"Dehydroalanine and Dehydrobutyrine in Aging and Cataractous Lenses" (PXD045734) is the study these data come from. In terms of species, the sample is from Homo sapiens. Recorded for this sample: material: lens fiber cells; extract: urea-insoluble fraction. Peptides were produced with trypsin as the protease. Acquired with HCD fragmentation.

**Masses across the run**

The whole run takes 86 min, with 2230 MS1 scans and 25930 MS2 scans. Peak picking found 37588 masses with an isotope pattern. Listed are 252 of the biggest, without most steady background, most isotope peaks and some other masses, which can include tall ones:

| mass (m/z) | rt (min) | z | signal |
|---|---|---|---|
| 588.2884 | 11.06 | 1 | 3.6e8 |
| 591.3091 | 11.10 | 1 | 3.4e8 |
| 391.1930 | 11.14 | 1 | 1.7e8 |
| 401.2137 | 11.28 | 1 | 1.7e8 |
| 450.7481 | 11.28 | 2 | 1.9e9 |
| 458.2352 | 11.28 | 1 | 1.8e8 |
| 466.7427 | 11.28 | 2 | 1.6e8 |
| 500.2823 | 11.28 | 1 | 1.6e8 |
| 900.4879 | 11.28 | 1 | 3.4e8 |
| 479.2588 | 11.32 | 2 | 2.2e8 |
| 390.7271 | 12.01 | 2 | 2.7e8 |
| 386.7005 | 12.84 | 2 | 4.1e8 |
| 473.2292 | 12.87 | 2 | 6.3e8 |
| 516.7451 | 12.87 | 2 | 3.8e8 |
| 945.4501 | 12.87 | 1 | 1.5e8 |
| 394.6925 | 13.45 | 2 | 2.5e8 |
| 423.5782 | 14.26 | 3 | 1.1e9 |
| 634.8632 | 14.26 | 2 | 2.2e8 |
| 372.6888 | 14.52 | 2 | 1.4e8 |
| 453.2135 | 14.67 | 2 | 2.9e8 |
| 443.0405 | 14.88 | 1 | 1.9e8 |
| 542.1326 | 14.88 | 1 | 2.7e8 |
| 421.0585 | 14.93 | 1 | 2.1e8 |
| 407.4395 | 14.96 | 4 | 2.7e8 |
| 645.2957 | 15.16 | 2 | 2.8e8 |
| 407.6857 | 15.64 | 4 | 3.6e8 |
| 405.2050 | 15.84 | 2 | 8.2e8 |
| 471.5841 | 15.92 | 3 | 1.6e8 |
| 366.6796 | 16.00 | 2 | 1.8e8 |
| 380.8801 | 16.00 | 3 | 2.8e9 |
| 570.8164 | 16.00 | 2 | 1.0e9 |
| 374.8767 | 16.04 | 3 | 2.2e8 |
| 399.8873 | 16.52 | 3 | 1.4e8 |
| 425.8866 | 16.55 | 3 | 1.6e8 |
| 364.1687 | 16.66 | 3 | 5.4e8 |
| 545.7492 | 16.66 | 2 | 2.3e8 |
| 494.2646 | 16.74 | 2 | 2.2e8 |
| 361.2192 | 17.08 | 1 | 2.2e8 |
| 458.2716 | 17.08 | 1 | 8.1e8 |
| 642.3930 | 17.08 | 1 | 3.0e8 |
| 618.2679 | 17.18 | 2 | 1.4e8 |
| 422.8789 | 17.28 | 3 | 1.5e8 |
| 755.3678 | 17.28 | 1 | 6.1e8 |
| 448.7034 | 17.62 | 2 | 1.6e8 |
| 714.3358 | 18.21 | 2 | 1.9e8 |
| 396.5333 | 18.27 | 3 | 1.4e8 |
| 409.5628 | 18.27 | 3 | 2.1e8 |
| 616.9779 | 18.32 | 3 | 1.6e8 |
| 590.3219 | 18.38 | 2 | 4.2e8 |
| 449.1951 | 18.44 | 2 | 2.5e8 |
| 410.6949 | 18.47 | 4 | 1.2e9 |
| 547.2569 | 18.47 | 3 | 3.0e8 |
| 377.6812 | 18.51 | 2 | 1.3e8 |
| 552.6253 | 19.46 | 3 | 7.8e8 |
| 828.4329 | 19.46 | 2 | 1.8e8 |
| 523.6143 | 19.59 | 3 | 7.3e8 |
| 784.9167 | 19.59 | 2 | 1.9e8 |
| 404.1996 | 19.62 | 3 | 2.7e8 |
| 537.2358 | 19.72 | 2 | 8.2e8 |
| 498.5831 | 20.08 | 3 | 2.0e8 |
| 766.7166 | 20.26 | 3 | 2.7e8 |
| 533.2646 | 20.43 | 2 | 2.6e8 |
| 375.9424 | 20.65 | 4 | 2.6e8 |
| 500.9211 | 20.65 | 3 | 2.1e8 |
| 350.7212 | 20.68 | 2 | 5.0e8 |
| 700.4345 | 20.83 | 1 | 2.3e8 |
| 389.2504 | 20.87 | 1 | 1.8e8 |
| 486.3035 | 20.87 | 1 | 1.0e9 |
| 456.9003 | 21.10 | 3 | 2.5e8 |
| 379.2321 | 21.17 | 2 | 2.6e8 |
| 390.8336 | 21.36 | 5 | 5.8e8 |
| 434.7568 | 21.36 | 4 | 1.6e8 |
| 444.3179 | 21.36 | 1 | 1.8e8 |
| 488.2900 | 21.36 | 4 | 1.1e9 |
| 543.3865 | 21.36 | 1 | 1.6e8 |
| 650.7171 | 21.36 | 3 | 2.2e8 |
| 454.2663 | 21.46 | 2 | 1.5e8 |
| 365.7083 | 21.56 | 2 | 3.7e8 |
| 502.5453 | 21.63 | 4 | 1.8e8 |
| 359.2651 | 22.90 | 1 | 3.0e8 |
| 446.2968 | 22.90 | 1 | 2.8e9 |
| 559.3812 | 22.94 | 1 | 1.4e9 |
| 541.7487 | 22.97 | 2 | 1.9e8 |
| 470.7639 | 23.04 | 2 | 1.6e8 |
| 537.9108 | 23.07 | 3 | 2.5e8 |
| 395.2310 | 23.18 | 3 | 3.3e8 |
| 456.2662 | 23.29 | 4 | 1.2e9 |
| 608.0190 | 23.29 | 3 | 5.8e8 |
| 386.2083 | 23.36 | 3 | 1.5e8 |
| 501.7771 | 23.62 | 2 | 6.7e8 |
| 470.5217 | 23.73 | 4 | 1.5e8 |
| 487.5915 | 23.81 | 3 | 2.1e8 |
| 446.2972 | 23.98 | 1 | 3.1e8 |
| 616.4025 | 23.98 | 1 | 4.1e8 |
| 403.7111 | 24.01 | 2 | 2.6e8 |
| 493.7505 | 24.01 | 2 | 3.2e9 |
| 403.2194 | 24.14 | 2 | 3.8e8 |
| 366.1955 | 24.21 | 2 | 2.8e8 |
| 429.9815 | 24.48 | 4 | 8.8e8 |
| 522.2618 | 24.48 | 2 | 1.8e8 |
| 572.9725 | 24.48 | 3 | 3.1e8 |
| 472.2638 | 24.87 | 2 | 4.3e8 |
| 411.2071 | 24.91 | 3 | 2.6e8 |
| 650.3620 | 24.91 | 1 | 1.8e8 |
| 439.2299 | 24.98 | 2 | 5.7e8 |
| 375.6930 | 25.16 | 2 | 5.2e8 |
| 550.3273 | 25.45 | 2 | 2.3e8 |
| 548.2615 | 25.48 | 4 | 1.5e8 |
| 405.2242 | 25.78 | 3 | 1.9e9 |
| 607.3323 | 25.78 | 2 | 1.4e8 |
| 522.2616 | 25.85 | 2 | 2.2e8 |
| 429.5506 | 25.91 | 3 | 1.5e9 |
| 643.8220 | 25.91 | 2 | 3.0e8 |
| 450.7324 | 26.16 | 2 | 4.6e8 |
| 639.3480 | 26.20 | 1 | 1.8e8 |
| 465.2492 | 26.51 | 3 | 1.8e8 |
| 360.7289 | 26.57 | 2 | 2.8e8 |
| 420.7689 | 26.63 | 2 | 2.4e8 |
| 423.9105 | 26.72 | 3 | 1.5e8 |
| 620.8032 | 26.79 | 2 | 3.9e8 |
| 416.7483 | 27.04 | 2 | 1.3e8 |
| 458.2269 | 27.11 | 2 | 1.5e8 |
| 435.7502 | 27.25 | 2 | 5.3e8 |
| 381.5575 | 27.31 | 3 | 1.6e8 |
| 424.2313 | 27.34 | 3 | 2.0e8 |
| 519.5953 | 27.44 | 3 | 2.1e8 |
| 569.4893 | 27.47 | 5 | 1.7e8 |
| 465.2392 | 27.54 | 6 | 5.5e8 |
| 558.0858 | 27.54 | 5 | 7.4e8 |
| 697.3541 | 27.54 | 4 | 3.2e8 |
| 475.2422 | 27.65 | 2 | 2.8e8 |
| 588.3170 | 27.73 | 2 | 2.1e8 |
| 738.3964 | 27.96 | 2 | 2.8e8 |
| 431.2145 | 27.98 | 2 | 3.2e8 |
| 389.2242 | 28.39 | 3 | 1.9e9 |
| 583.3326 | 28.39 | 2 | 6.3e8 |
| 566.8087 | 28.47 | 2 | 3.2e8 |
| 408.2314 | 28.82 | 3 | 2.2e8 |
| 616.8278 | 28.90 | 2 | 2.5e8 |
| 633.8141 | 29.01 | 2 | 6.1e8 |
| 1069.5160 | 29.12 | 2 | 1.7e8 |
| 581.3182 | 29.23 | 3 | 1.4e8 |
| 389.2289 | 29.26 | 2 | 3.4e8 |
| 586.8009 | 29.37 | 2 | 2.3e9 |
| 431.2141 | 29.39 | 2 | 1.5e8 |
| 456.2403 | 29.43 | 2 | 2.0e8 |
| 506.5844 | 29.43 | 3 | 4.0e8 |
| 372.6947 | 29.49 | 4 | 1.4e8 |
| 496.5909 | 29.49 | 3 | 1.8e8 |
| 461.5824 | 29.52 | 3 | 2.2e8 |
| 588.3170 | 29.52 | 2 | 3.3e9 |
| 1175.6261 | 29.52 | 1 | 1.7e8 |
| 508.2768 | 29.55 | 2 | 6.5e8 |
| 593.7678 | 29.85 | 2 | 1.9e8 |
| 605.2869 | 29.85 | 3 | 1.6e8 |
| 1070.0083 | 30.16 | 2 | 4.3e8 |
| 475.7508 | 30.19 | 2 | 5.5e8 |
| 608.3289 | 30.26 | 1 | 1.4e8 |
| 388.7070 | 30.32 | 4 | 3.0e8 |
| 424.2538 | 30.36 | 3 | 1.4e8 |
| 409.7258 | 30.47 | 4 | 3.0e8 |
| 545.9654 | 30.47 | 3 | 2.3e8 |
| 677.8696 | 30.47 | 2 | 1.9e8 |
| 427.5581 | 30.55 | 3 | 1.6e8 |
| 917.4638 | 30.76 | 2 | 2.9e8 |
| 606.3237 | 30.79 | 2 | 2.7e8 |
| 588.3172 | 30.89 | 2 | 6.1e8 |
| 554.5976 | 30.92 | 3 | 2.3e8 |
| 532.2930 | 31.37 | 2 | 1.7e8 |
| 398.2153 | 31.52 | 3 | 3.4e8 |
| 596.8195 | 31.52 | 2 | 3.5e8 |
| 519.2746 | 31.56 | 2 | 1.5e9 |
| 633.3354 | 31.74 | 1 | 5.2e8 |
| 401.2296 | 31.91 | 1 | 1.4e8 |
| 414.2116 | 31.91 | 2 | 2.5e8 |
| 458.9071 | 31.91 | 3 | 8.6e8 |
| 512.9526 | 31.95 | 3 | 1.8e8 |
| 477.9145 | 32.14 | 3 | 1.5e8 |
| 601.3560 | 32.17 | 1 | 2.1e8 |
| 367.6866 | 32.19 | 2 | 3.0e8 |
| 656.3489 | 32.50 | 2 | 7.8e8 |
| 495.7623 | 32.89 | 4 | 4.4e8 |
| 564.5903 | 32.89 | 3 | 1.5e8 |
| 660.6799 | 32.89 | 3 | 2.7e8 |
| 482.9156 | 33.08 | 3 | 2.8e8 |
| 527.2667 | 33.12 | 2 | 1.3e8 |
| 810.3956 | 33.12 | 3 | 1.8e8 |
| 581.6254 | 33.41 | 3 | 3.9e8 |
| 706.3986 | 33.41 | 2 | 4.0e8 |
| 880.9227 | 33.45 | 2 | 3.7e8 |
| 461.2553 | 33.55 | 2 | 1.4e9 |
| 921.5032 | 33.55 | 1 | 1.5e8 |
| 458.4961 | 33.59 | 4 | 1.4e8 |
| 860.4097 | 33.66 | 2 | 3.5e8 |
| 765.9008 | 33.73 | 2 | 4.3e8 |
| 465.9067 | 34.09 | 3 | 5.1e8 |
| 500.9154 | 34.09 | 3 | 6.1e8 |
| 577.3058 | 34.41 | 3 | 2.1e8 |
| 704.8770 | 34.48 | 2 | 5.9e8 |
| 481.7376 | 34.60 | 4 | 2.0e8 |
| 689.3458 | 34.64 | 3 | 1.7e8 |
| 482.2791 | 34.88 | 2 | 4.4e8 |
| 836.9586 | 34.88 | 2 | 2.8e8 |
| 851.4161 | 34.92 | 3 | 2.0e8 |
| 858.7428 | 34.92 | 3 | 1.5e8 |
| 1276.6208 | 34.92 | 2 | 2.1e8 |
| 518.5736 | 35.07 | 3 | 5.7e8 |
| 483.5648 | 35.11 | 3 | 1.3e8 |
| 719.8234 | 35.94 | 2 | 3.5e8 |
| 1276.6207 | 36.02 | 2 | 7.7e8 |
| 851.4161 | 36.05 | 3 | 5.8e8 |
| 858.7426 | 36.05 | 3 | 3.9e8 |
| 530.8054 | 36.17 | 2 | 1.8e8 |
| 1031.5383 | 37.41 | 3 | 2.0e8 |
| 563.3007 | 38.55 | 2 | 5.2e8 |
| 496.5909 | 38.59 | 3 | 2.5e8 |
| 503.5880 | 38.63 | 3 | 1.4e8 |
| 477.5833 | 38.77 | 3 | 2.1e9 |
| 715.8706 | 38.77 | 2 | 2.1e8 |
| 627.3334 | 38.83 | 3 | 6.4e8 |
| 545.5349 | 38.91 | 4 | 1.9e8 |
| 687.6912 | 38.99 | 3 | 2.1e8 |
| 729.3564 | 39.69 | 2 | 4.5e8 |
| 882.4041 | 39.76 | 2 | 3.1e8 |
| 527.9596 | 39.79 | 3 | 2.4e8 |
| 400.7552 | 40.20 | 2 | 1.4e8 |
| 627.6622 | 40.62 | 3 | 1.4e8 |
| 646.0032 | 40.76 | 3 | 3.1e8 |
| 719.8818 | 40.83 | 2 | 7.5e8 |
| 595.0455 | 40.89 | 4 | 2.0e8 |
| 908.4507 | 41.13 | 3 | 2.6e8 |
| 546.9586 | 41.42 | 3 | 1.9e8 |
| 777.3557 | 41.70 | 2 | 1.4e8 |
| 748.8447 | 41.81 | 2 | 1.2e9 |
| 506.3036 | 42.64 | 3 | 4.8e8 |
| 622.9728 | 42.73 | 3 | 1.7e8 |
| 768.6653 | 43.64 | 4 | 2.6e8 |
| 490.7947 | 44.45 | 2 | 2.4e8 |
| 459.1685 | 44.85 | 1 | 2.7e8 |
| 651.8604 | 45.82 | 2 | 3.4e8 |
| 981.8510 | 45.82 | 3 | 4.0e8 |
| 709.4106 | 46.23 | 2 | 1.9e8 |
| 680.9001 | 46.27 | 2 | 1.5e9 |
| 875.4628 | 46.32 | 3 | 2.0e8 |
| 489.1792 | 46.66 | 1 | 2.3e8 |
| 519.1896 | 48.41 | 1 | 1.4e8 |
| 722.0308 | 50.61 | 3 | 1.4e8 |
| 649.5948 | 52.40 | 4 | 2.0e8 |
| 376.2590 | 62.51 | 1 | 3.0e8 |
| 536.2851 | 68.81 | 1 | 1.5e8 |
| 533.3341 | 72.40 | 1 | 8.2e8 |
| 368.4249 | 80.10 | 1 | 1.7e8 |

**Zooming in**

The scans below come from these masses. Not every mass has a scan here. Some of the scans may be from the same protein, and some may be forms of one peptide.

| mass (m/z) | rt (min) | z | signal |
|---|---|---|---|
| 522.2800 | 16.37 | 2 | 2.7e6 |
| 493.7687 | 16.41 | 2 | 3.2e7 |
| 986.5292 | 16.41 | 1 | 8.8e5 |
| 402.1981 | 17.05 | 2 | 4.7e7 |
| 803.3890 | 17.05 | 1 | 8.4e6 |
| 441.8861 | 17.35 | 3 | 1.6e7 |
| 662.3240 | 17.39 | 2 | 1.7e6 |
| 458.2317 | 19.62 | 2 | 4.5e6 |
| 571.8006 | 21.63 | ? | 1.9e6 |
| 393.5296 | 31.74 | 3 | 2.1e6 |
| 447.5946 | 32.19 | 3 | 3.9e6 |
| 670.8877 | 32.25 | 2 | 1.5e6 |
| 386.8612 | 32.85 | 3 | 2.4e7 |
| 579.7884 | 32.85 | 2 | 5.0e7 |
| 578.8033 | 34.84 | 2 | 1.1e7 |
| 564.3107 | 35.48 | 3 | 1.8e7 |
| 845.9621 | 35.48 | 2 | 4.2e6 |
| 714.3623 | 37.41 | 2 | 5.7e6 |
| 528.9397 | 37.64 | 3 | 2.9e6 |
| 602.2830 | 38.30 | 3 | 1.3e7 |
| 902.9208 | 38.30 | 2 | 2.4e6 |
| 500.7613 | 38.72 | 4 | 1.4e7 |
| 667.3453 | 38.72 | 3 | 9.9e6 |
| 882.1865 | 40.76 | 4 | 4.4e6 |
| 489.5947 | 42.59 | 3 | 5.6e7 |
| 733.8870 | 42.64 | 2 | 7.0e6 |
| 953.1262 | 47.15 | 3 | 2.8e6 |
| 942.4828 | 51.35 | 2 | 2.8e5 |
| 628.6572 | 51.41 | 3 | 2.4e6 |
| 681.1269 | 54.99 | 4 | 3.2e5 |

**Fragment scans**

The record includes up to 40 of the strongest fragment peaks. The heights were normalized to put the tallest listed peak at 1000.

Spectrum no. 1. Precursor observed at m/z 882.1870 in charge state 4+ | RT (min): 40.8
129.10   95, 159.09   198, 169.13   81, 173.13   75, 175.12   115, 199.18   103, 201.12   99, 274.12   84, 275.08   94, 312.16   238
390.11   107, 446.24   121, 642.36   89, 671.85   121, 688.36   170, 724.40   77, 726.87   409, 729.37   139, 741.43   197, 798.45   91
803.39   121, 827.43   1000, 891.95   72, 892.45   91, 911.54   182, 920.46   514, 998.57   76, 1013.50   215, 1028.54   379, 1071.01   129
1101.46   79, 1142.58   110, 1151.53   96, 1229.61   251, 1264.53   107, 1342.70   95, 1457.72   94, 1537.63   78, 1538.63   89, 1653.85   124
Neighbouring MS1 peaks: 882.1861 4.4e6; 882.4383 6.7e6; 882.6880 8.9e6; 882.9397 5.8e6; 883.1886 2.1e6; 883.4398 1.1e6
Best candidate: SKQQGLVGISLNC(cam)DWGEPVDISNPKDLEAAER, 99%
Peak identities:
129.10   95 <?>, 159.09   198 <immonium W>, 169.13   81 <?>, 173.13   75 <int(IS-CO)>, 175.12   115 <y1>, 199.18   103 <?>, 201.12   99 <int(IS)>, 274.12   84 <?>, 275.08   94 <int(NC(cam))>, 312.16   238 <int(PVD)>
390.11   107 <int(NC(cam)D)>, 446.24   121 <y4>, 642.36   89 <b6>, 671.85   121 <y12++>, 688.36   170 <y6>, 724.40   77 <b7-NH3>, 726.87   409 <?>, 729.37   139 <y13++>, 741.43   197 <b7>, 798.45   91 <b8>
803.39   121 <y7>, 827.43   1000 <y15++>, 891.95   72 <y16++>, 892.45   91 <y16++ 13C>, 911.54   182 <b9>, 920.46   514 <y17++>, 998.57   76 <b10>, 1013.50   215 <y18++>, 1028.54   379 <y9>, 1071.01   129 <y19++>
1101.46   79 <?>, 1142.58   110 <y10>, 1151.53   96 <?>, 1229.61   251 <y11>, 1264.53   107 <?>, 1342.70   95 <y12>, 1457.72   94 <y13>, 1537.63   78 <?>, 1538.63   89 <?>, 1653.85   124 <y15>

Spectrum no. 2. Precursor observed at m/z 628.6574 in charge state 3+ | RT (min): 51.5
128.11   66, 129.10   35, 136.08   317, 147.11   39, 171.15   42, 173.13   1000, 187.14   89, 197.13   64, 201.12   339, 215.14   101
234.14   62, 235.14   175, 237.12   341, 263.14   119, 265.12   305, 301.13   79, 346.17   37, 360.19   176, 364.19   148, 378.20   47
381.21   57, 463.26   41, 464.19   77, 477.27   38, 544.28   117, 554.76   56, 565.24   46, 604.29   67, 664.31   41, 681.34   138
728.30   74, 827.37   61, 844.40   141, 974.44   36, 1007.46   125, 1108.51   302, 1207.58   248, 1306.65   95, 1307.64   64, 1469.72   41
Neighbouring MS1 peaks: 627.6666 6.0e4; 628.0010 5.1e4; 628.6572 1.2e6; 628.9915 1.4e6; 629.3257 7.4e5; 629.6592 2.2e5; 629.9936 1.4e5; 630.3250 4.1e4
Best candidate: SIITYVVTYYHYFSK, 99%
Peak identities:
128.11   66 <?>, 129.10   35 <y1-H2O>, 136.08   317 <immonium Y>, 147.11   39 <y1>, 171.15   42 <?>, 173.13   1000 <a2>, 187.14   89 <int(IT-CO)>, 197.13   64 <int(IT-H2O)>, 201.12   339 <b2>, 215.14   101 <int(IT)>
234.14   62 <y2>, 235.14   175 <int(YV-CO)>, 237.12   341 <int(TY-CO)>, 263.14   119 <int(YV)>, 265.12   305 <int(TY)>, 301.13   79 <int(YH)>, 346.17   37 <?>, 360.19   176 <int(ITY-H2O)>, 364.19   148 <y3-NH3>, 378.20   47 <int(ITY)>
381.21   57 <y3>, 463.26   41 <int(TYVV)>, 464.19   77 <int(YYH)>, 477.27   38 <int(ITYV)>, 544.28   117 <y4>, 554.76   56 <y8++>, 565.24   46 <int(TYYH)>, 604.29   67 <y9++>, 664.31   41 <y5-NH3>, 681.34   138 <y5>
728.30   74 <?>, 827.37   61 <y6-NH3>, 844.40   141 <y6>, 974.44   36 <?>, 1007.46   125 <y7>, 1108.51   302 <y8>, 1207.58   248 <y9>, 1306.65   95 <y10>, 1307.64   64 <?>, 1469.72   41 <y11>

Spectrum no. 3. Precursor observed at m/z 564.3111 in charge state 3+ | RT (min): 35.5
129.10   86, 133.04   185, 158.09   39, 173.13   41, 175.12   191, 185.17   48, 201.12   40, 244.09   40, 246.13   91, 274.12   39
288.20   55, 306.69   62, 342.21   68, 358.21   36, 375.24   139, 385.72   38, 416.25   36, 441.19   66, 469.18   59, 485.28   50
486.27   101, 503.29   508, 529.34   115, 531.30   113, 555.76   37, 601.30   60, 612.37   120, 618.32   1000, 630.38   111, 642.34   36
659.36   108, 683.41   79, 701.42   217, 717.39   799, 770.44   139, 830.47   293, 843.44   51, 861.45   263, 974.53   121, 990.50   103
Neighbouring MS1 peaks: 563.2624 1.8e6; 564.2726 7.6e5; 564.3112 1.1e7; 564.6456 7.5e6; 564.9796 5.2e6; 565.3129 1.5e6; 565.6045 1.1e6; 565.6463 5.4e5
Best candidate: KVTSLTAC(cam)LVDQSLR, 99%
Peak identities:
129.10   86 <?>, 133.04   185 <immonium C(cam)>, 158.09   39 <y1-NH3>, 173.13   41 <int(VT-CO)>, 175.12   191 <y1>, 185.17   48 <?>, 201.12   40 <int(VT)>, 244.09   40 <int(DQ)>, 246.13   91 <int(C(cam)L-CO)>, 274.12   39 <int(C(cam)L)>
288.20   55 <y2>, 306.69   62 <b6-H2O++>, 342.21   68 <b7-H2O++>, 358.21   36 <y3-NH3>, 375.24   139 <y3>, 385.72   38 <?>, 416.25   36 <b4>, 441.19   66 <?>, 469.18   59 <?>, 485.28   50 <y4-H2O>
486.27   101 <y4-NH3>, 503.29   508 <y4>, 529.34   115 <b5>, 531.30   113 <?>, 555.76   37 <?>, 601.30   60 <y5-NH3>, 612.37   120 <b6-H2O>, 618.32   1000 <y5>, 630.38   111 <b6>, 642.34   36 <?>
659.36   108 <?>, 683.41   79 <b7-H2O>, 701.42   217 <b7>, 717.39   799 <y6>, 770.44   139 <?>, 830.47   293 <y7>, 843.44   51 <b8-H2O>, 861.45   263 <b8>, 974.53   121 <b9>, 990.50   103 <y8>

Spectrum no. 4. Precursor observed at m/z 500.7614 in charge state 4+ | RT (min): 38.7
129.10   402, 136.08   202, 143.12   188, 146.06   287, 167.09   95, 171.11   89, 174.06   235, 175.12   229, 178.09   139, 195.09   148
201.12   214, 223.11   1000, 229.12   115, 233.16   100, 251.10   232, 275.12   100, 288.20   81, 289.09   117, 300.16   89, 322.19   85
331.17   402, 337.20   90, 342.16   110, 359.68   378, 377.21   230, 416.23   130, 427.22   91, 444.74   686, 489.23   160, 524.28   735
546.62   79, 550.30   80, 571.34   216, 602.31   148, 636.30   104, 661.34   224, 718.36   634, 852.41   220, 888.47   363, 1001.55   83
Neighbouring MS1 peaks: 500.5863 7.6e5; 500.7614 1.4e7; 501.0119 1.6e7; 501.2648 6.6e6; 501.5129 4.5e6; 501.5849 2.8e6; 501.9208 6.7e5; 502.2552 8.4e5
Best candidate: SYIKGTSDFLGLGHFTTR, 99%
Peak identities:
129.10   402 <?>, 136.08   202 <immonium Y>, 143.12   188 <int(LG-CO)>, 146.06   287 <?>, 167.09   95 <int(GH-CO)>, 171.11   89 <int(LG)>, 174.06   235 <?>, 175.12   229 <y1>, 178.09   139 <?>, 195.09   148 <int(GH)>
201.12   214 <?>, 223.11   1000 <a2>, 229.12   115 <?>, 233.16   100 <?>, 251.10   232 <b2>, 275.12   100 <?>, 288.20   81 <?>, 289.09   117 <?>, 300.16   89 <?>, 322.19   85 <?>
331.17   402 <y5++>, 337.20   90 <?>, 342.16   110 <?>, 359.68   378 <y6++>, 377.21   230 <y3>, 416.23   130 <y7++>, 427.22   91 <?>, 444.74   686 <y8++>, 489.23   160 <?>, 524.28   735 <y4>
546.62   79 <?>, 550.30   80 <?>, 571.34   216 <?>, 602.31   148 <?>, 636.30   104 <?>, 661.34   224 <y5>, 718.36   634 <y6>, 852.41   220 <b8>, 888.47   363 <y8>, 1001.55   83 <y9>

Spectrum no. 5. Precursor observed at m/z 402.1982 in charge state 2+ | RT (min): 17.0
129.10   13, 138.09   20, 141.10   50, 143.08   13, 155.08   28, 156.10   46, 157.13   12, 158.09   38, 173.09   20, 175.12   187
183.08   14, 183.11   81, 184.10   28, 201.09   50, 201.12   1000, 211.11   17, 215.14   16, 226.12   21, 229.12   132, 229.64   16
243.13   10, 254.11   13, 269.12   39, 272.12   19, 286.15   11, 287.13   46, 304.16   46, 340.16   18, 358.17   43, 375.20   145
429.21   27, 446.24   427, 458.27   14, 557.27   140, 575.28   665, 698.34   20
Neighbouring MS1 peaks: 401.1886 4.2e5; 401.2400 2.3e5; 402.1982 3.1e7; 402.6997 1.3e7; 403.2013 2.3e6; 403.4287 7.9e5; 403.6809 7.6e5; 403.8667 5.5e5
Best candidate: DLEAAER, 99%
Peak identities:
129.10   13 <?>, 138.09   20 <?>, 141.10   50 <?>, 143.08   13 <int(AA)>, 155.08   28 <?>, 156.10   46 <?>, 157.13   12 <?>, 158.09   38 <y1-NH3>, 173.09   20 <int(EA-CO)>, 175.12   187 <y1>
183.08   14 <int(EA-H2O)>, 183.11   81 <?>, 184.10   28 <?>, 201.09   50 <int(EA)>, 201.12   1000 <a2>, 211.11   17 <b2-H2O>, 215.14   16 <int(LE-CO)>, 226.12   21 <?>, 229.12   132 <b2>, 229.64   16 <?>
243.13   10 <int(LE)>, 254.11   13 <int(EAA-H2O)>, 269.12   39 <?>, 272.12   19 <int(EAA)>, 286.15   11 <y2-H2O>, 287.13   46 <y2-NH3>, 304.16   46 <y2>, 340.16   18 <?>, 358.17   43 <y3-NH3>, 375.20   145 <y3>
429.21   27 <y4-NH3>, 446.24   427 <y4>, 458.27   14 <?>, 557.27   140 <y5-H2O>, 575.28   665 <y5>, 698.34   20 <?>

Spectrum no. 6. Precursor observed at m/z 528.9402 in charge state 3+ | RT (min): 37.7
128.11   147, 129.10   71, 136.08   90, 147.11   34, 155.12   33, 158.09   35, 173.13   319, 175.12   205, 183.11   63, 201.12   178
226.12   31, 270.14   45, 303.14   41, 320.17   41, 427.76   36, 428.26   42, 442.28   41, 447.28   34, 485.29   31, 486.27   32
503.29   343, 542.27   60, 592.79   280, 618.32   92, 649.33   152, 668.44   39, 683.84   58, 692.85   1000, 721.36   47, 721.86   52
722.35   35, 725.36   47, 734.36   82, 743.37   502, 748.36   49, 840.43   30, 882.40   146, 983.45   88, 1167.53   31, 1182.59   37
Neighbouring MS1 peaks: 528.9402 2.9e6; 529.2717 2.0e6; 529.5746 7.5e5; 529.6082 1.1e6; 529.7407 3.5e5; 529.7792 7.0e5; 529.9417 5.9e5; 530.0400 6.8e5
Best candidate: VTSLTAC(cam)LVDQSLR with a sodium ion in place of a proton (+21.982 Da); the site is not settled, 90%
Peak identities:
128.11   147 <?>, 129.10   71 <?>, 136.08   90 <?>, 147.11   34 <?>, 155.12   33 <?>, 158.09   35 <y1-NH3>, 173.13   319 <a2>, 175.12   205 <y1>, 183.11   63 <b2-H2O>, 201.12   178 <b2>
226.12   31 <?>, 270.14   45 <b3-H2O>, 303.14   41 <?>, 320.17   41 <?>, 427.76   36 <?>, 428.26   42 <?>, 442.28   41 <?>, 447.28   34 <?>, 485.29   31 <?>, 486.27   32 <y4-NH3>
503.29   343 <y4>, 542.27   60 <y9++>, 592.79   280 <y10++>, 618.32   92 <?>, 649.33   152 <y11++>, 668.44   39 <?>, 683.84   58 <y12-H2O++>, 692.85   1000 <y12++>, 721.36   47 <y6-H2O>, 721.86   52 <?>
722.35   35 <y6-NH3>, 725.36   47 <?>, 734.36   82 <y13-H2O++>, 743.37   502 <y13++>, 748.36   49 <?>, 840.43   30 <?>, 882.40   146 <?>, 983.45   88 <?>, 1167.53   31 <?>, 1182.59   37 <?>

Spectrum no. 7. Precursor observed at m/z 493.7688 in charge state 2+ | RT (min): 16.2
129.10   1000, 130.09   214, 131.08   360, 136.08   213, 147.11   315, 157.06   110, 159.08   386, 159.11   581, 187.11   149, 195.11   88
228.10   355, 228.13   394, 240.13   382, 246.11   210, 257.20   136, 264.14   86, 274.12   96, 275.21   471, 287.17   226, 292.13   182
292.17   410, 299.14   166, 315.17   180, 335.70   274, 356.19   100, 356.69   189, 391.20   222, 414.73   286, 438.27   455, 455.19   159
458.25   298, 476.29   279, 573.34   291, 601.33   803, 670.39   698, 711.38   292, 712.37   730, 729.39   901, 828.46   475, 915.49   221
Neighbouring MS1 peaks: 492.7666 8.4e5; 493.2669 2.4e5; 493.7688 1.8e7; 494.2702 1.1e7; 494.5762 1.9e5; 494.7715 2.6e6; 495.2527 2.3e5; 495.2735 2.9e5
Best candidate: ASVQYYKK, 99%
Peak identities:
129.10   1000 <y1-H2O>, 130.09   214 <y1-NH3>, 131.08   360 <a2>, 136.08   213 <immonium Y>, 147.11   315 <y1>, 157.06   110 <?>, 159.08   386 <b2>, 159.11   581 <int(SV-CO)>, 187.11   149 <int(SV)>, 195.11   88 <?>
228.10   355 <?>, 228.13   394 <int(VQ)>, 240.13   382 <b3-H2O>, 246.11   210 <?>, 257.20   136 <y2-H2O>, 264.14   86 <int(QY-CO)>, 274.12   96 <?>, 275.21   471 <y2>, 287.17   226 <?>, 292.13   182 <int(QY)>
292.17   410 <int(YK)>, 299.14   166 <?>, 315.17   180 <int(SVQ)>, 335.70   274 <?>, 356.19   100 <?>, 356.69   189 <y5-NH3++>, 391.20   222 <int(VQY)>, 414.73   286 <y6++>, 438.27   455 <y3>, 455.19   159 <?>
458.25   298 <y7++>, 476.29   279 <?>, 573.34   291 <?>, 601.33   803 <y4>, 670.39   698 <?>, 711.38   292 <?>, 712.37   730 <y5-NH3>, 729.39   901 <y5>, 828.46   475 <y6>, 915.49   221 <y7>

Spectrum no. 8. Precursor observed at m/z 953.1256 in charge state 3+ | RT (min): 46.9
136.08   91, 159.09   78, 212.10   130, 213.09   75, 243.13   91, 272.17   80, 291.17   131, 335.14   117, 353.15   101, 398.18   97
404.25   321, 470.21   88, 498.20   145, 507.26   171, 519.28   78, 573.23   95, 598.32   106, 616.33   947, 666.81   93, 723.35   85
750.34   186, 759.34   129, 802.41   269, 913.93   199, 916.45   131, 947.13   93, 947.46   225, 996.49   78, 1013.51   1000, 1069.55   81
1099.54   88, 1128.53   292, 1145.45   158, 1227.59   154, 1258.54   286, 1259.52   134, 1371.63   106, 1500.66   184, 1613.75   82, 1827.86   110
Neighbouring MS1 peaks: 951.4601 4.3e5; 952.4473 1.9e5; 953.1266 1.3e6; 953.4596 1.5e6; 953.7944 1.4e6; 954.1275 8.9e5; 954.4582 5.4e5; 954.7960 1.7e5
Best candidate: QGPSYQN(deam)DRDLIELVDPNWPDLGSK, 25%; QGPSYQ(deam)NDRDLIELVDPNWPDLGSK, 10%; QGPSYQNDR(cit)DLIELVDPNWPDLGSK, 5%
Peak identities under the best match:
136.08   91 <immonium Y>, 159.09   78 <immonium W>, 212.10   130 <int(PN)>, 213.09   75 <int(DP)>, 243.13   91 <int(IE)>, 272.17   80 <?>, 291.17   131 <y3>, 335.14   117 <?>, 353.15   101 <b4-NH3>, 398.18   97 <int(PNW)>
404.25   321 <y4>, 470.21   88 <?>, 498.20   145 <?>, 507.26   171 <y9++>, 519.28   78 <y5>, 573.23   95 <b10-NH3++>, 598.32   106 <y6-H2O>, 616.33   947 <y6>, 666.81   93 <?>, 723.35   85 <int(PNWPDL)>
750.34   186 <b13-H2O++>, 759.34   129 <b13++>, 802.41   269 <y7>, 913.93   199 <b16-H2O++>, 916.45   131 <y8>, 947.13   93 <precursor-H2O+++>, 947.46   225 <precursor-NH3+++>, 996.49   78 <y9-NH3>, 1013.51   1000 <y9>, 1069.55   81 <?>
1099.54   88 <?>, 1128.53   292 <y10>, 1145.45   158 <b10-NH3>, 1227.59   154 <y11>, 1258.54   286 <b11-NH3>, 1259.52   134 <?>, 1371.63   106 <b12-NH3>, 1500.66   184 <b13-NH3>, 1613.75   82 <b14-NH3>, 1827.86   110 <b16-NH3>

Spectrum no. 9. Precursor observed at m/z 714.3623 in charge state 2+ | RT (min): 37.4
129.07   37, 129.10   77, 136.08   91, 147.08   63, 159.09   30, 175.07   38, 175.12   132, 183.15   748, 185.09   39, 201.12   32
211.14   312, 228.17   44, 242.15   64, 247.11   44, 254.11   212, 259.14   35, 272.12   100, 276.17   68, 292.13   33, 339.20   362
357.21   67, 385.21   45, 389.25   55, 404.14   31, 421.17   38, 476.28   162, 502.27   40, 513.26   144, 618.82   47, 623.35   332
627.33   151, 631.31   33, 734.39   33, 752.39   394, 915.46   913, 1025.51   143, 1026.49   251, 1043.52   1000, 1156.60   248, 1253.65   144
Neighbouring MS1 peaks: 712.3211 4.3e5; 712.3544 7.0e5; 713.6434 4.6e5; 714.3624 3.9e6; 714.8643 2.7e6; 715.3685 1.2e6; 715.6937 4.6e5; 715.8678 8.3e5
Best candidate: SSPIQYEFSLTR, 99%
Peak identities:
129.07   37 <?>, 129.10   77 <?>, 136.08   91 <immonium Y>, 147.08   63 <a2>, 159.09   30 <?>, 175.07   38 <b2>, 175.12   132 <y1>, 183.15   748 <int(PI-CO)>, 185.09   39 <int(SP)>, 201.12   32 <int(SL)>
211.14   312 <int(PI)>, 228.17   44 <?>, 242.15   64 <int(IQ)>, 247.11   44 <?>, 254.11   212 <b3-H2O>, 259.14   35 <y2-NH3>, 272.12   100 <b3>, 276.17   68 <y2>, 292.13   33 <int(QY)>, 339.20   362 <int(PIQ)>
357.21   67 <a4>, 385.21   45 <b4>, 389.25   55 <y3>, 404.14   31 <?>, 421.17   38 <int(QYE)>, 476.28   162 <y4>, 502.27   40 <int(PIQY)>, 513.26   144 <?>, 618.82   47 <y10-NH3++>, 623.35   332 <y5>
627.33   151 <y10++>, 631.31   33 <int(PIQYE)>, 734.39   33 <y6-H2O>, 752.39   394 <y6>, 915.46   913 <y7>, 1025.51   143 <y8-H2O>, 1026.49   251 <y8-NH3>, 1043.52   1000 <y8>, 1156.60   248 <y9>, 1253.65   144 <y10>

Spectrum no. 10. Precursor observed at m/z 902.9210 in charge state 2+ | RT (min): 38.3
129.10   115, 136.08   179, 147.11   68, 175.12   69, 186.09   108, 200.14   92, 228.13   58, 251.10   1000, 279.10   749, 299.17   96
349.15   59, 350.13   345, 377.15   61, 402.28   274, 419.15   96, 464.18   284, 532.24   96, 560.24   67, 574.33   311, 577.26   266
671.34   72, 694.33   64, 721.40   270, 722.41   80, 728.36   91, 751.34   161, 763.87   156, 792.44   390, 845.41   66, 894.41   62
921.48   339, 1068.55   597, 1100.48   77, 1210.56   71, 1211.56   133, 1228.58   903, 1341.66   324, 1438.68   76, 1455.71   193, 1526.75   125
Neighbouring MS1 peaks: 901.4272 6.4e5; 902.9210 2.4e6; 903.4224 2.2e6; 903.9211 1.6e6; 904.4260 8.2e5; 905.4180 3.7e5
Best candidate: DYANLC(cam)FEAFGDRVK, 99%
Peak identities:
129.10   115 <y1-H2O>, 136.08   179 <immonium Y>, 147.11   68 <y1>, 175.12   69 <?>, 186.09   108 <int(AN)>, 200.14   92 <int(NL-CO)>, 228.13   58 <int(NL)>, 251.10   1000 <a2>, 279.10   749 <b2>, 299.17   96 <int(ANL)>
349.15   59 <int(YAN)>, 350.13   345 <b3>, 377.15   61 <?>, 402.28   274 <y3>, 419.15   96 <?>, 464.18   284 <b4>, 532.24   96 <?>, 560.24   67 <b5-NH3>, 574.33   311 <y5>, 577.26   266 <b5>
671.34   72 <y11++>, 694.33   64 <?>, 721.40   270 <y6>, 722.41   80 <?>, 728.36   91 <y12++>, 751.34   161 <?>, 763.87   156 <y13++>, 792.44   390 <y7>, 845.41   66 <y14++>, 894.41   62 <precursor-NH3++>
921.48   339 <y8>, 1068.55   597 <y9>, 1100.48   77 <?>, 1210.56   71 <y10-H2O>, 1211.56   133 <y10-NH3>, 1228.58   903 <y10>, 1341.66   324 <y11>, 1438.68   76 <y12-NH3>, 1455.71   193 <y12>, 1526.75   125 <y13>

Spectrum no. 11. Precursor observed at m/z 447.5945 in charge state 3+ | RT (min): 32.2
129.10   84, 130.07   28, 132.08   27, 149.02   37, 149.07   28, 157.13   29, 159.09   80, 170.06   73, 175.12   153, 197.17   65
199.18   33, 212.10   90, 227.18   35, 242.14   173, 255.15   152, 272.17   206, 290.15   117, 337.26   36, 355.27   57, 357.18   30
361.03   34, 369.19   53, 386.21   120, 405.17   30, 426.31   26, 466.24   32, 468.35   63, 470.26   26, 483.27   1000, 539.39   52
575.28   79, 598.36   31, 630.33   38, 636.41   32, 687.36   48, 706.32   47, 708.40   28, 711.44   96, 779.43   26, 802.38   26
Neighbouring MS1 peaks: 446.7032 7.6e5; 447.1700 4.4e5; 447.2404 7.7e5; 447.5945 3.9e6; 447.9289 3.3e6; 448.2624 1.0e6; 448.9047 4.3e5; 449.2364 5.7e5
Best candidate: KIIIAN(deam)GFPNPR, 99%
Peak identities:
129.10   84 <?>, 130.07   28 <?>, 132.08   27 <?>, 149.02   37 <?>, 149.07   28 <?>, 157.13   29 <?>, 159.09   80 <?>, 170.06   73 <?>, 175.12   153 <y1>, 197.17   65 <?>
199.18   33 <int(II-CO)>, 212.10   90 <int(PN)>, 227.18   35 <int(II)>, 242.14   173 <y4++>, 255.15   152 <y2-NH3>, 272.17   206 <y2>, 290.15   117 <?>, 337.26   36 <b3-H2O>, 355.27   57 <b3>, 357.18   30 <int(IAN(deam)G)>
361.03   34 <?>, 369.19   53 <y3-NH3>, 386.21   120 <y3>, 405.17   30 <?>, 426.31   26 <?>, 466.24   32 <y4-NH3>, 468.35   63 <b4>, 470.26   26 <?>, 483.27   1000 <y4>, 539.39   52 <b5>
575.28   79 <?>, 598.36   31 <?>, 630.33   38 <y5>, 636.41   32 <b6-H2O>, 687.36   48 <y6>, 706.32   47 <?>, 708.40   28 <?>, 711.44   96 <b7>, 779.43   26 <?>, 802.38   26 <y7>

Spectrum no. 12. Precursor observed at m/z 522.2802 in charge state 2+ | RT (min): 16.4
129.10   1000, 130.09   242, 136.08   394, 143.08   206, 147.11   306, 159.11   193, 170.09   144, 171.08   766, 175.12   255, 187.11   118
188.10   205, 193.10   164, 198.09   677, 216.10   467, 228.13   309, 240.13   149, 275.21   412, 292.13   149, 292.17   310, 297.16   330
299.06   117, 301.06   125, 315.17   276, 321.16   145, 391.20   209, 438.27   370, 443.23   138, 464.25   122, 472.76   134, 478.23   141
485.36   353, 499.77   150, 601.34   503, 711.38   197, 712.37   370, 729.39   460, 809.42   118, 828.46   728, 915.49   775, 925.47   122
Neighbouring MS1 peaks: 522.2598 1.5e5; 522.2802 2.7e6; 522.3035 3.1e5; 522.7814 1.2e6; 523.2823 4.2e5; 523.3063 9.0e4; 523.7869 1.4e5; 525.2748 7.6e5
Against scan 7, this peptide measures about 57.02 Da heavier. The peaks in common include that scan's y1, y2, y3, y4, y5, y6 and y7. Shifted by that mass: scan 7's b2 to 216.10.
Best candidate: (cam)-ASVQYYKK, 90%
Peak identities:
129.10   1000 <y1-H2O>, 130.09   242 <y1-NH3>, 136.08   394 <immonium Y>, 143.08   206 <?>, 147.11   306 <y1>, 159.11   193 <int(SV-CO)>, 170.09   144 <?>, 171.08   766 <?>, 175.12   255 <?>, 187.11   118 <int(SV)>
188.10   205 <a2>, 193.10   164 <?>, 198.09   677 <b2-H2O>, 216.10   467 <b2>, 228.13   309 <int(VQ)>, 240.13   149 <?>, 275.21   412 <y2>, 292.13   149 <int(QY)>, 292.17   310 <int(YK)>, 297.16   330 <b3-H2O>
299.06   117 <?>, 301.06   125 <?>, 315.17   276 <b3>, 321.16   145 <?>, 391.20   209 <int(VQY)>, 438.27   370 <y3>, 443.23   138 <b4>, 464.25   122 <?>, 472.76   134 <?>, 478.23   141 <int(SVQY)>
485.36   353 <?>, 499.77   150 <?>, 601.34   503 <y4>, 711.38   197 <?>, 712.37   370 <y5-NH3>, 729.39   460 <y5>, 809.42   118 <?>, 828.46   728 <y6>, 915.49   775 <y7>, 925.47   122 <?>

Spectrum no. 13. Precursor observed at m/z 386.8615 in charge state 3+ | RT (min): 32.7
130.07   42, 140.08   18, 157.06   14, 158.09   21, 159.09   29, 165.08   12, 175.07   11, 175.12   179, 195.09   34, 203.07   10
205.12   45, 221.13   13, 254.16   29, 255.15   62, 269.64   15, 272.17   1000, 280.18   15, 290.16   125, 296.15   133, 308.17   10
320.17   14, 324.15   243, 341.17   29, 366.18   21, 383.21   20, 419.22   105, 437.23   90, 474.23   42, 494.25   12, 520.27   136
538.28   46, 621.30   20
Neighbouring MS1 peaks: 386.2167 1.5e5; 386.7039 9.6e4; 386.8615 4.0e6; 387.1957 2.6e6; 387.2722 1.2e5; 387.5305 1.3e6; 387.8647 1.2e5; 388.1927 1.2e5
Best candidate: HWITFSDPR, 99%
Peak identities:
130.07   42 <?>, 140.08   18 <?>, 157.06   14 <?>, 158.09   21 <y1-NH3>, 159.09   29 <immonium W>, 165.08   12 <?>, 175.07   11 <int(SD-CO)>, 175.12   179 <y1>, 195.09   34 <?>, 203.07   10 <int(SD)>
205.12   45 <?>, 221.13   13 <?>, 254.16   29 <y2-H2O>, 255.15   62 <y2-NH3>, 269.64   15 <b4++>, 272.17   1000 <y2>, 280.18   15 <?>, 290.16   125 <?>, 296.15   133 <a2>, 308.17   10 <?>
320.17   14 <?>, 324.15   243 <b2>, 341.17   29 <?>, 366.18   21 <?>, 383.21   20 <?>, 419.22   105 <b3-H2O>, 437.23   90 <b3>, 474.23   42 <y4>, 494.25   12 <?>, 520.27   136 <b4-H2O>
538.28   46 <b4>, 621.30   20 <y5>

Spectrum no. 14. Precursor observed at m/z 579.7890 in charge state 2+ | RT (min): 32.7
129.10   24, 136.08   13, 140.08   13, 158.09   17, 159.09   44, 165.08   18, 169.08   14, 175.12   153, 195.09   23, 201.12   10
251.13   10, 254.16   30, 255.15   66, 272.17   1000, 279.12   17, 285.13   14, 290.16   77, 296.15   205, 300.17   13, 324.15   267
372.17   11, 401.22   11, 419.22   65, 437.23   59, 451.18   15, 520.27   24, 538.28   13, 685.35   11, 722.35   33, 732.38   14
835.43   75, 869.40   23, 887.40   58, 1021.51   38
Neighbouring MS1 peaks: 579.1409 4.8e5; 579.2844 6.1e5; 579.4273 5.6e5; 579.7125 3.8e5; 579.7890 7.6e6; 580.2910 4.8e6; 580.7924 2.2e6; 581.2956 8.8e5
The same neutral mass as scan 13, at another charge and at about the same time. Recurring here: scan 13's b2, b3, b4, y1 and y2.
Best candidate: HWITFSDPR, 99%
Peak identities:
129.10   24 <?>, 136.08   13 <?>, 140.08   13 <?>, 158.09   17 <y1-NH3>, 159.09   44 <immonium W>, 165.08   18 <?>, 169.08   14 <?>, 175.12   153 <y1>, 195.09   23 <?>, 201.12   10 <?>
251.13   10 <?>, 254.16   30 <y2-H2O>, 255.15   66 <y2-NH3>, 272.17   1000 <y2>, 279.12   17 <?>, 285.13   14 <?>, 290.16   77 <?>, 296.15   205 <a2>, 300.17   13 <int(WI)>, 324.15   267 <b2>
372.17   11 <?>, 401.22   11 <int(WIT)>, 419.22   65 <b3-H2O>, 437.23   59 <b3>, 451.18   15 <int(TFSD)>, 520.27   24 <b4-H2O>, 538.28   13 <b4>, 685.35   11 <b5>, 722.35   33 <y6>, 732.38   14 <?>
835.43   75 <y7>, 869.40   23 <b7-H2O>, 887.40   58 <b7>, 1021.51   38 <y8>

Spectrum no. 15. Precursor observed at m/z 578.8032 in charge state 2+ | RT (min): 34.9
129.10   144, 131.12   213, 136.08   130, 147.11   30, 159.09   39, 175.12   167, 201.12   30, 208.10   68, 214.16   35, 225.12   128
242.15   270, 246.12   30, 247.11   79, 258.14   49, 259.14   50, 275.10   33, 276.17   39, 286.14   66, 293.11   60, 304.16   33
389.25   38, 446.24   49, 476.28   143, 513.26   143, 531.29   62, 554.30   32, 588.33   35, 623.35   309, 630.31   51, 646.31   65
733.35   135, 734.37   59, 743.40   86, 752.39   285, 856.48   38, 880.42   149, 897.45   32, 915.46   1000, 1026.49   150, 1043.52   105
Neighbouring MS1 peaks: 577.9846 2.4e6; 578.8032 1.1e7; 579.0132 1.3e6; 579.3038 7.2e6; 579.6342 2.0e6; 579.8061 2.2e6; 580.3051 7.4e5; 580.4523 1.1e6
Against scan 9, this peptide measures about 271.12 Da lighter. Shared peaks include scan 9's y1, y2, y3, y4, y5, y6, y7 and y8.
Best candidate: IQYEFSLTR, 99%
Peak identities:
129.10   144 <?>, 131.12   213 <?>, 136.08   130 <immonium Y>, 147.11   30 <?>, 159.09   39 <?>, 175.12   167 <y1>, 201.12   30 <int(SL)>, 208.10   68 <?>, 214.16   35 <a2>, 225.12   128 <b2-NH3>
242.15   270 <b2>, 246.12   30 <?>, 247.11   79 <?>, 258.14   49 <?>, 259.14   50 <y2-NH3>, 275.10   33 <int(YE-H2O)>, 276.17   39 <y2>, 286.14   66 <?>, 293.11   60 <int(YE)>, 304.16   33 <?>
389.25   38 <y3>, 446.24   49 <?>, 476.28   143 <y4>, 513.26   143 <y8-H2O++>, 531.29   62 <?>, 554.30   32 <?>, 588.33   35 <?>, 623.35   309 <y5>, 630.31   51 <?>, 646.31   65 <?>
733.35   135 <?>, 734.37   59 <?>, 743.40   86 <?>, 752.39   285 <y6>, 856.48   38 <?>, 880.42   149 <?>, 897.45   32 <y7-H2O>, 915.46   1000 <y7>, 1026.49   150 <y8-NH3>, 1043.52   105 <y8>

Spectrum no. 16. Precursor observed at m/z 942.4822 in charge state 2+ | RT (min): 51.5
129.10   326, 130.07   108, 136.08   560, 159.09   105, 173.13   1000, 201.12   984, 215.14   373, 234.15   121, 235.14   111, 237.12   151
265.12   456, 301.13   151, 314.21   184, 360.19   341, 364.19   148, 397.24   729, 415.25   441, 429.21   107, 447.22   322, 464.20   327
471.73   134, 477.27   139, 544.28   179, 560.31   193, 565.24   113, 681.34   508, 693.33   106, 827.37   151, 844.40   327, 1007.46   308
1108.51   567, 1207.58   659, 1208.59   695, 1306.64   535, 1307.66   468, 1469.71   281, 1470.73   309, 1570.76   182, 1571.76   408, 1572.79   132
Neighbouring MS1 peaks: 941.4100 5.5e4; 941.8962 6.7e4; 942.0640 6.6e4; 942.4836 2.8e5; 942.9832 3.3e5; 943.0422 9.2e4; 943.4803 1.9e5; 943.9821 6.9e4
Same neutral mass as scan 2, in a different charge state and at about the same time. Shared peaks include that scan's y4, y5, y6, y7, y8, y9, y10 and y11.
Best candidate: SIITYVVTYYHYFSK, 99%
Peak identities:
129.10   326 <y1-H2O>, 130.07   108 <?>, 136.08   560 <immonium Y>, 159.09   105 <?>, 173.13   1000 <a2>, 201.12   984 <b2>, 215.14   373 <int(IT)>, 234.15   121 <y2>, 235.14   111 <?>, 237.12   151 <int(TY-CO)>
265.12   456 <int(TY)>, 301.13   151 <int(YH)>, 314.21   184 <b3>, 360.19   341 <?>, 364.19   148 <y3-NH3>, 397.24   729 <b4-H2O>, 415.25   441 <b4>, 429.21   107 <?>, 447.22   322 <?>, 464.20   327 <int(YYH)>
471.73   134 <?>, 477.27   139 <int(ITYV)>, 544.28   179 <y4>, 560.31   193 <b5-H2O>, 565.24   113 <int(TYYH)>, 681.34   508 <y5>, 693.33   106 <?>, 827.37   151 <y6-NH3>, 844.40   327 <y6>, 1007.46   308 <y7>
1108.51   567 <y8>, 1207.58   659 <y9>, 1208.59   695 <y9 13C>, 1306.64   535 <y10>, 1307.66   468 <?>, 1469.71   281 <y11>, 1470.73   309 <?>, 1570.76   182 <y12>, 1571.76   408 <?>, 1572.79   132 <?>

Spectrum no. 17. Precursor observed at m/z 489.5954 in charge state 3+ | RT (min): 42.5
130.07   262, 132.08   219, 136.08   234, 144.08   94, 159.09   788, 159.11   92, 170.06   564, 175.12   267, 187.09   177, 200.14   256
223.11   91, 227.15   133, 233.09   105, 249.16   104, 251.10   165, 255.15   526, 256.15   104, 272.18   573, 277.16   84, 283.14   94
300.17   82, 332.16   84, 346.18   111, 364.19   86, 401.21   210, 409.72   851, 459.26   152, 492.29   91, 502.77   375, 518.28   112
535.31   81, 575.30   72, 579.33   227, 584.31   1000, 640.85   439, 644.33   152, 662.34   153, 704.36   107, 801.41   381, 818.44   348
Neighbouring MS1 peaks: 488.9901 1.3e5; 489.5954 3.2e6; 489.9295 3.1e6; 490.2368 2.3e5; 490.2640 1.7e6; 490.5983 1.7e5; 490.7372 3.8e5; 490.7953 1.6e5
Best candidate: WLYSVPWGFRR, 99%
Peak identities:
130.07   262 <?>, 132.08   219 <?>, 136.08   234 <immonium Y>, 144.08   94 <?>, 159.09   788 <immonium W>, 159.11   92 <?>, 170.06   564 <?>, 175.12   267 <y1>, 187.09   177 <?>, 200.14   256 <?>
223.11   91 <int(YS-CO)>, 227.15   133 <?>, 233.09   105 <int(YS-H2O)>, 249.16   104 <int(LY-CO)>, 251.10   165 <int(YS)>, 255.15   526 <?>, 256.15   104 <?>, 272.18   573 <a2>, 277.16   84 <int(LY)>, 283.14   94 <?>
300.17   82 <b2>, 332.16   84 <?>, 346.18   111 <int(LYS-H2O)>, 364.19   86 <int(LYS)>, 401.21   210 <y6-NH3++>, 409.72   851 <y6++>, 459.26   152 <y7++>, 492.29   91 <?>, 502.77   375 <y8++>, 518.28   112 <y4-NH3>
535.31   81 <y4>, 575.30   72 <y9-H2O++>, 579.33   227 <?>, 584.31   1000 <y9++>, 640.85   439 <y10++>, 644.33   152 <int(PWGFR)>, 662.34   153 <?>, 704.36   107 <y5-NH3>, 801.41   381 <y6-NH3>, 818.44   348 <y6>

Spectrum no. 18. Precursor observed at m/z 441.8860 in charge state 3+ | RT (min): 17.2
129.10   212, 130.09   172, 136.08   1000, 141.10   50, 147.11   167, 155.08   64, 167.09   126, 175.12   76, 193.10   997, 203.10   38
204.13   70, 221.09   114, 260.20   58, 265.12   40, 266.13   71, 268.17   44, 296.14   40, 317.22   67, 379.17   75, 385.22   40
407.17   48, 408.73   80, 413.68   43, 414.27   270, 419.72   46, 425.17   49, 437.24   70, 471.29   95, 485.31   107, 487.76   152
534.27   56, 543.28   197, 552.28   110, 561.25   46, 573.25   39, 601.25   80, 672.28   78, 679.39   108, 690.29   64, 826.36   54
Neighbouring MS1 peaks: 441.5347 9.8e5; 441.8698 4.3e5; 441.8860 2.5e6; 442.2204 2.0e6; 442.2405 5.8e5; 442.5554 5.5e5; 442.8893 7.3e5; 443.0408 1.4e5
Best candidate: GYETGHH(cam)APGLK, 85%
Peak identities:
129.10   212 <y1-H2O>, 130.09   172 <y1-NH3>, 136.08   1000 <immonium Y>, 141.10   50 <?>, 147.11   167 <y1>, 155.08   64 <int(PG)>, 167.09   126 <?>, 175.12   76 <?>, 193.10   997 <a2>, 203.10   38 <?>
204.13   70 <?>, 221.09   114 <b2>, 260.20   58 <y2>, 265.12   40 <?>, 266.13   71 <int(H(cam)A)>, 268.17   44 <int(PGL)>, 296.14   40 <int(TGH)>, 317.22   67 <y3>, 379.17   75 <?>, 385.22   40 <?>
407.17   48 <?>, 408.73   80 <y7++>, 413.68   43 <?>, 414.27   270 <y4>, 419.72   46 <?>, 425.17   49 <?>, 437.24   70 <y8++>, 471.29   95 <?>, 485.31   107 <y5>, 487.76   152 <y9++>
534.27   56 <?>, 543.28   197 <y10-H2O++>, 552.28   110 <y10++>, 561.25   46 <?>, 573.25   39 <?>, 601.25   80 <?>, 672.28   78 <?>, 679.39   108 <y6>, 690.29   64 <?>, 826.36   54 <?>

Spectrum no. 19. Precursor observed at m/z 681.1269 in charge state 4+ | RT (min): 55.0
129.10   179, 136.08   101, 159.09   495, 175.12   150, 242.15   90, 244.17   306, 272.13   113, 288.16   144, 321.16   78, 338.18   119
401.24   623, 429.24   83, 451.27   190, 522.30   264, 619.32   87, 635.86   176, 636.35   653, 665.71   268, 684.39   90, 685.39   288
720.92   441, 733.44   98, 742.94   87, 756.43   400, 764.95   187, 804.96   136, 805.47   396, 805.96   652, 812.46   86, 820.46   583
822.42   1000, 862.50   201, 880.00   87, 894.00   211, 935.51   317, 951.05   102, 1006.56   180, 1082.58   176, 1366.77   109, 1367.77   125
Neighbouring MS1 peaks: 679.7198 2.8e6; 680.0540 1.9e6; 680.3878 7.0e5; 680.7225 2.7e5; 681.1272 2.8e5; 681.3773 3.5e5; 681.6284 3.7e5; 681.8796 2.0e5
Best candidate: KGETIFVERPLVAAQFLWNALYR, 99%
Peak identities:
129.10   179 <?>, 136.08   101 <immonium Y>, 159.09   495 <immonium W>, 175.12   150 <y1>, 242.15   90 <int(VAA)>, 244.17   306 <?>, 272.13   113 <?>, 288.16   144 <?>, 321.16   78 <y2-NH3>, 338.18   119 <y2>
401.24   623 <?>, 429.24   83 <?>, 451.27   190 <y3>, 522.30   264 <y4>, 619.32   87 <y5-NH3>, 635.86   176 <b11++>, 636.35   653 <y5>, 665.71   268 <?>, 684.39   90 <?>, 685.39   288 <b12++>
720.92   441 <b13++>, 733.44   98 <?>, 742.94   87 <?>, 756.43   400 <b14++>, 764.95   187 <?>, 804.96   136 <?>, 805.47   396 <?>, 805.96   652 <?>, 812.46   86 <?>, 820.46   583 <b15++>
822.42   1000 <y6>, 862.50   201 <?>, 880.00   87 <?>, 894.00   211 <b16++>, 935.51   317 <y7>, 951.05   102 <?>, 1006.56   180 <?>, 1082.58   176 <y8>, 1366.77   109 <?>, 1367.77   125 <?>

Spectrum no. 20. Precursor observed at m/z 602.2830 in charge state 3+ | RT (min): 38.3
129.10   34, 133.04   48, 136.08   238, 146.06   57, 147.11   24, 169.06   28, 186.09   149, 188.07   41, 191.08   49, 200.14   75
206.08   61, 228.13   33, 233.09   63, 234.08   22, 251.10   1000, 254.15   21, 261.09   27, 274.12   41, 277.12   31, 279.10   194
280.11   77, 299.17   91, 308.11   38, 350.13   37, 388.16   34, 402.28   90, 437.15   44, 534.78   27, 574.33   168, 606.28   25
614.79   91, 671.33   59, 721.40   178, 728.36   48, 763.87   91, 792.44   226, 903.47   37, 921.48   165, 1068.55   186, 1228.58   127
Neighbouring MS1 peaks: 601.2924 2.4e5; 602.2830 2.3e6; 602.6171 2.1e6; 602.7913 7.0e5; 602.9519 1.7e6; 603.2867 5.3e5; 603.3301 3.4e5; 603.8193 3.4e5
The same neutral mass as scan 10, at another charge and at about the same time. Shared peaks include scan 10's y6, y7, y8, y9, y10, y11++, y12++ and y13++.
Best candidate: DYANLC(cam)FEAFGDRVK, 99%
Peak identities:
129.10   34 <y1-H2O>, 133.04   48 <immonium C(cam)>, 136.08   238 <immonium Y>, 146.06   57 <?>, 147.11   24 <y1>, 169.06   28 <?>, 186.09   149 <int(AN)>, 188.07   41 <?>, 191.08   49 <?>, 200.14   75 <int(NL-CO)>
206.08   61 <?>, 228.13   33 <int(NL)>, 233.09   63 <?>, 234.08   22 <?>, 251.10   1000 <a2>, 254.15   21 <?>, 261.09   27 <b2-H2O>, 274.12   41 <int(LC(cam))>, 277.12   31 <int(FE)>, 279.10   194 <b2>
280.11   77 <int(C(cam)F-CO)>, 299.17   91 <int(ANL)>, 308.11   38 <int(C(cam)F)>, 350.13   37 <b3>, 388.16   34 <int(NLC(cam))>, 402.28   90 <y3>, 437.15   44 <int(C(cam)FE)>, 534.78   27 <y9++>, 574.33   168 <y5>, 606.28   25 <y10-NH3++>
614.79   91 <y10++>, 671.33   59 <y11++>, 721.40   178 <y6>, 728.36   48 <y12++>, 763.87   91 <y13++>, 792.44   226 <y7>, 903.47   37 <y8-H2O>, 921.48   165 <y8>, 1068.55   186 <y9>, 1228.58   127 <y10>

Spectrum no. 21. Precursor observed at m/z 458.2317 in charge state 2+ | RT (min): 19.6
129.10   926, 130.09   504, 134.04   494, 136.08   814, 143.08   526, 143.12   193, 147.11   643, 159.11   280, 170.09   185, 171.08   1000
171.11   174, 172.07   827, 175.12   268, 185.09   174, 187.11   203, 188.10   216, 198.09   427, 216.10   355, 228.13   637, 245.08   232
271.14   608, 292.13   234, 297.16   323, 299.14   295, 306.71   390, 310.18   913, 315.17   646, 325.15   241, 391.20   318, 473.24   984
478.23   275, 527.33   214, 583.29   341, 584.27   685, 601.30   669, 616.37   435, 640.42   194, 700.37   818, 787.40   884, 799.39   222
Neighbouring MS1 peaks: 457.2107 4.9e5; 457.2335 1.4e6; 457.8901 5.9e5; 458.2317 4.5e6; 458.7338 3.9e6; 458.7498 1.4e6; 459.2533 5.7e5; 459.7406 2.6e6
Relative to scan 12, the neutral mass is about 128.10 Da lighter. Shared peaks include that scan's b2, b3 and y1. Moved by the same mass: that scan's y3 to 310.18 (y2 here), y4 to 473.24 (y3 here), y5 to 601.30 (y4 here), y6 to 700.37 (y5 here), y7 to 787.40 (y6 here).
Best candidate: (cam)-ASVQYYK, 90%
Peak identities:
129.10   926 <y1-H2O>, 130.09   504 <y1-NH3>, 134.04   494 <?>, 136.08   814 <immonium Y>, 143.08   526 <?>, 143.12   193 <?>, 147.11   643 <y1>, 159.11   280 <int(SV-CO)>, 170.09   185 <?>, 171.08   1000 <?>
171.11   174 <?>, 172.07   827 <?>, 175.12   268 <?>, 185.09   174 <?>, 187.11   203 <int(SV)>, 188.10   216 <a2>, 198.09   427 <b2-H2O>, 216.10   355 <b2>, 228.13   637 <int(VQ)>, 245.08   232 <?>
271.14   608 <?>, 292.13   234 <int(QY)>, 297.16   323 <b3-H2O>, 299.14   295 <?>, 306.71   390 <?>, 310.18   913 <y2>, 315.17   646 <b3>, 325.15   241 <?>, 391.20   318 <int(VQY)>, 473.24   984 <y3>
478.23   275 <int(SVQY)>, 527.33   214 <?>, 583.29   341 <y4-H2O>, 584.27   685 <y4-NH3>, 601.30   669 <y4>, 616.37   435 <?>, 640.42   194 <?>, 700.37   818 <y5>, 787.40   884 <y6>, 799.39   222 <?>

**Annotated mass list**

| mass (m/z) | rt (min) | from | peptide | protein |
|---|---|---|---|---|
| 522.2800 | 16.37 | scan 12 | (cam)-ASVQYYKK | LCTL |
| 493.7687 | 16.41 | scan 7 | ASVQYYKK | LCTL |
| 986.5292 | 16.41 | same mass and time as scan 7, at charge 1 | ASVQYYKK | LCTL |
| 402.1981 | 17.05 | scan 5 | DLEAAER | LCTL |
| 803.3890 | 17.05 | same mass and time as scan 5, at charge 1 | DLEAAER | LCTL |
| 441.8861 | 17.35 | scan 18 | GYETGHH(cam)APGLK | LCTL |
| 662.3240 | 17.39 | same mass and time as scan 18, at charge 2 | GYETGHH(cam)APGLK | LCTL |
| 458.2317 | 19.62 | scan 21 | (cam)-ASVQYYK | LCTL |
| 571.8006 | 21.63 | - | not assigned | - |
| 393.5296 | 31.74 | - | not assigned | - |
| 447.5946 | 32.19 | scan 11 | KIIIAN(deam)GFPNPR | LCTL |
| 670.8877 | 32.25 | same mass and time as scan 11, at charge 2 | KIIIAN(deam)GFPNPR | LCTL |
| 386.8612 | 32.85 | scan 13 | HWITFSDPR | LCTL |
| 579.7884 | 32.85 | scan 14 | HWITFSDPR | LCTL |
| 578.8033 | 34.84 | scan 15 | IQYEFSLTR | THY1 |
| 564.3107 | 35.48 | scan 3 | KVTSLTAC(cam)LVDQSLR | THY1 |
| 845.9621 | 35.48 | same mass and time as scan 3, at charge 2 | KVTSLTAC(cam)LVDQSLR | THY1 |
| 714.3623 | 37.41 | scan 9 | SSPIQYEFSLTR | THY1 |
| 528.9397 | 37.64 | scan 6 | VTSLTAC(cam)LVDQSLR + a sodium ion in place of a proton (+21.982 Da) (site open) | THY1 |
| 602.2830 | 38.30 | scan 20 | DYANLC(cam)FEAFGDRVK | LCTL |
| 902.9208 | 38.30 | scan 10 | DYANLC(cam)FEAFGDRVK | LCTL |
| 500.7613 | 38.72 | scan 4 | SYIKGTSDFLGLGHFTTR | LCTL |
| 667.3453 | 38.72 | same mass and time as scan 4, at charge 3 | SYIKGTSDFLGLGHFTTR | LCTL |
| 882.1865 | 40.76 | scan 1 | SKQQGLVGISLNC(cam)DWGEPVDISNPKDLEAAER | LCTL |
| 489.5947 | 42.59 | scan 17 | WLYSVPWGFRR | LCTL |
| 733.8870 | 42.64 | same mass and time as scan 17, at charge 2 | WLYSVPWGFRR | LCTL |
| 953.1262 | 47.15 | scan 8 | QGPSYQN(deam)DRDLIELVDPNWPDLGSK (only a guess) | LCTL, if the peptide is right |
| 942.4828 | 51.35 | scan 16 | SIITYVVTYYHYFSK | SPTBN1 |
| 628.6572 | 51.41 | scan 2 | SIITYVVTYYHYFSK | SPTBN1 |
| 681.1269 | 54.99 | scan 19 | KGETIFVERPLVAAQFLWNALYR | SMYD5 |

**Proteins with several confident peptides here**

- Scans 1, 4, 5, 7, 10, 11, 12, 13, 14, 17, 18, 20 and 21: 10 peptides of Lactase-like protein (LCTL, Q6UWM7). These scans cover residues 180-203, 209-220, 250-281, 330-347, 383-393 and 489-507 of its 567 residues. Scan 8 may belong here too.
- Scans 3, 6, 9 and 15: 4 peptides of Thy-1 membrane glycoprotein (THY1, P04216). These scans cover residues 21-35 and 45-56 of its 161 residues.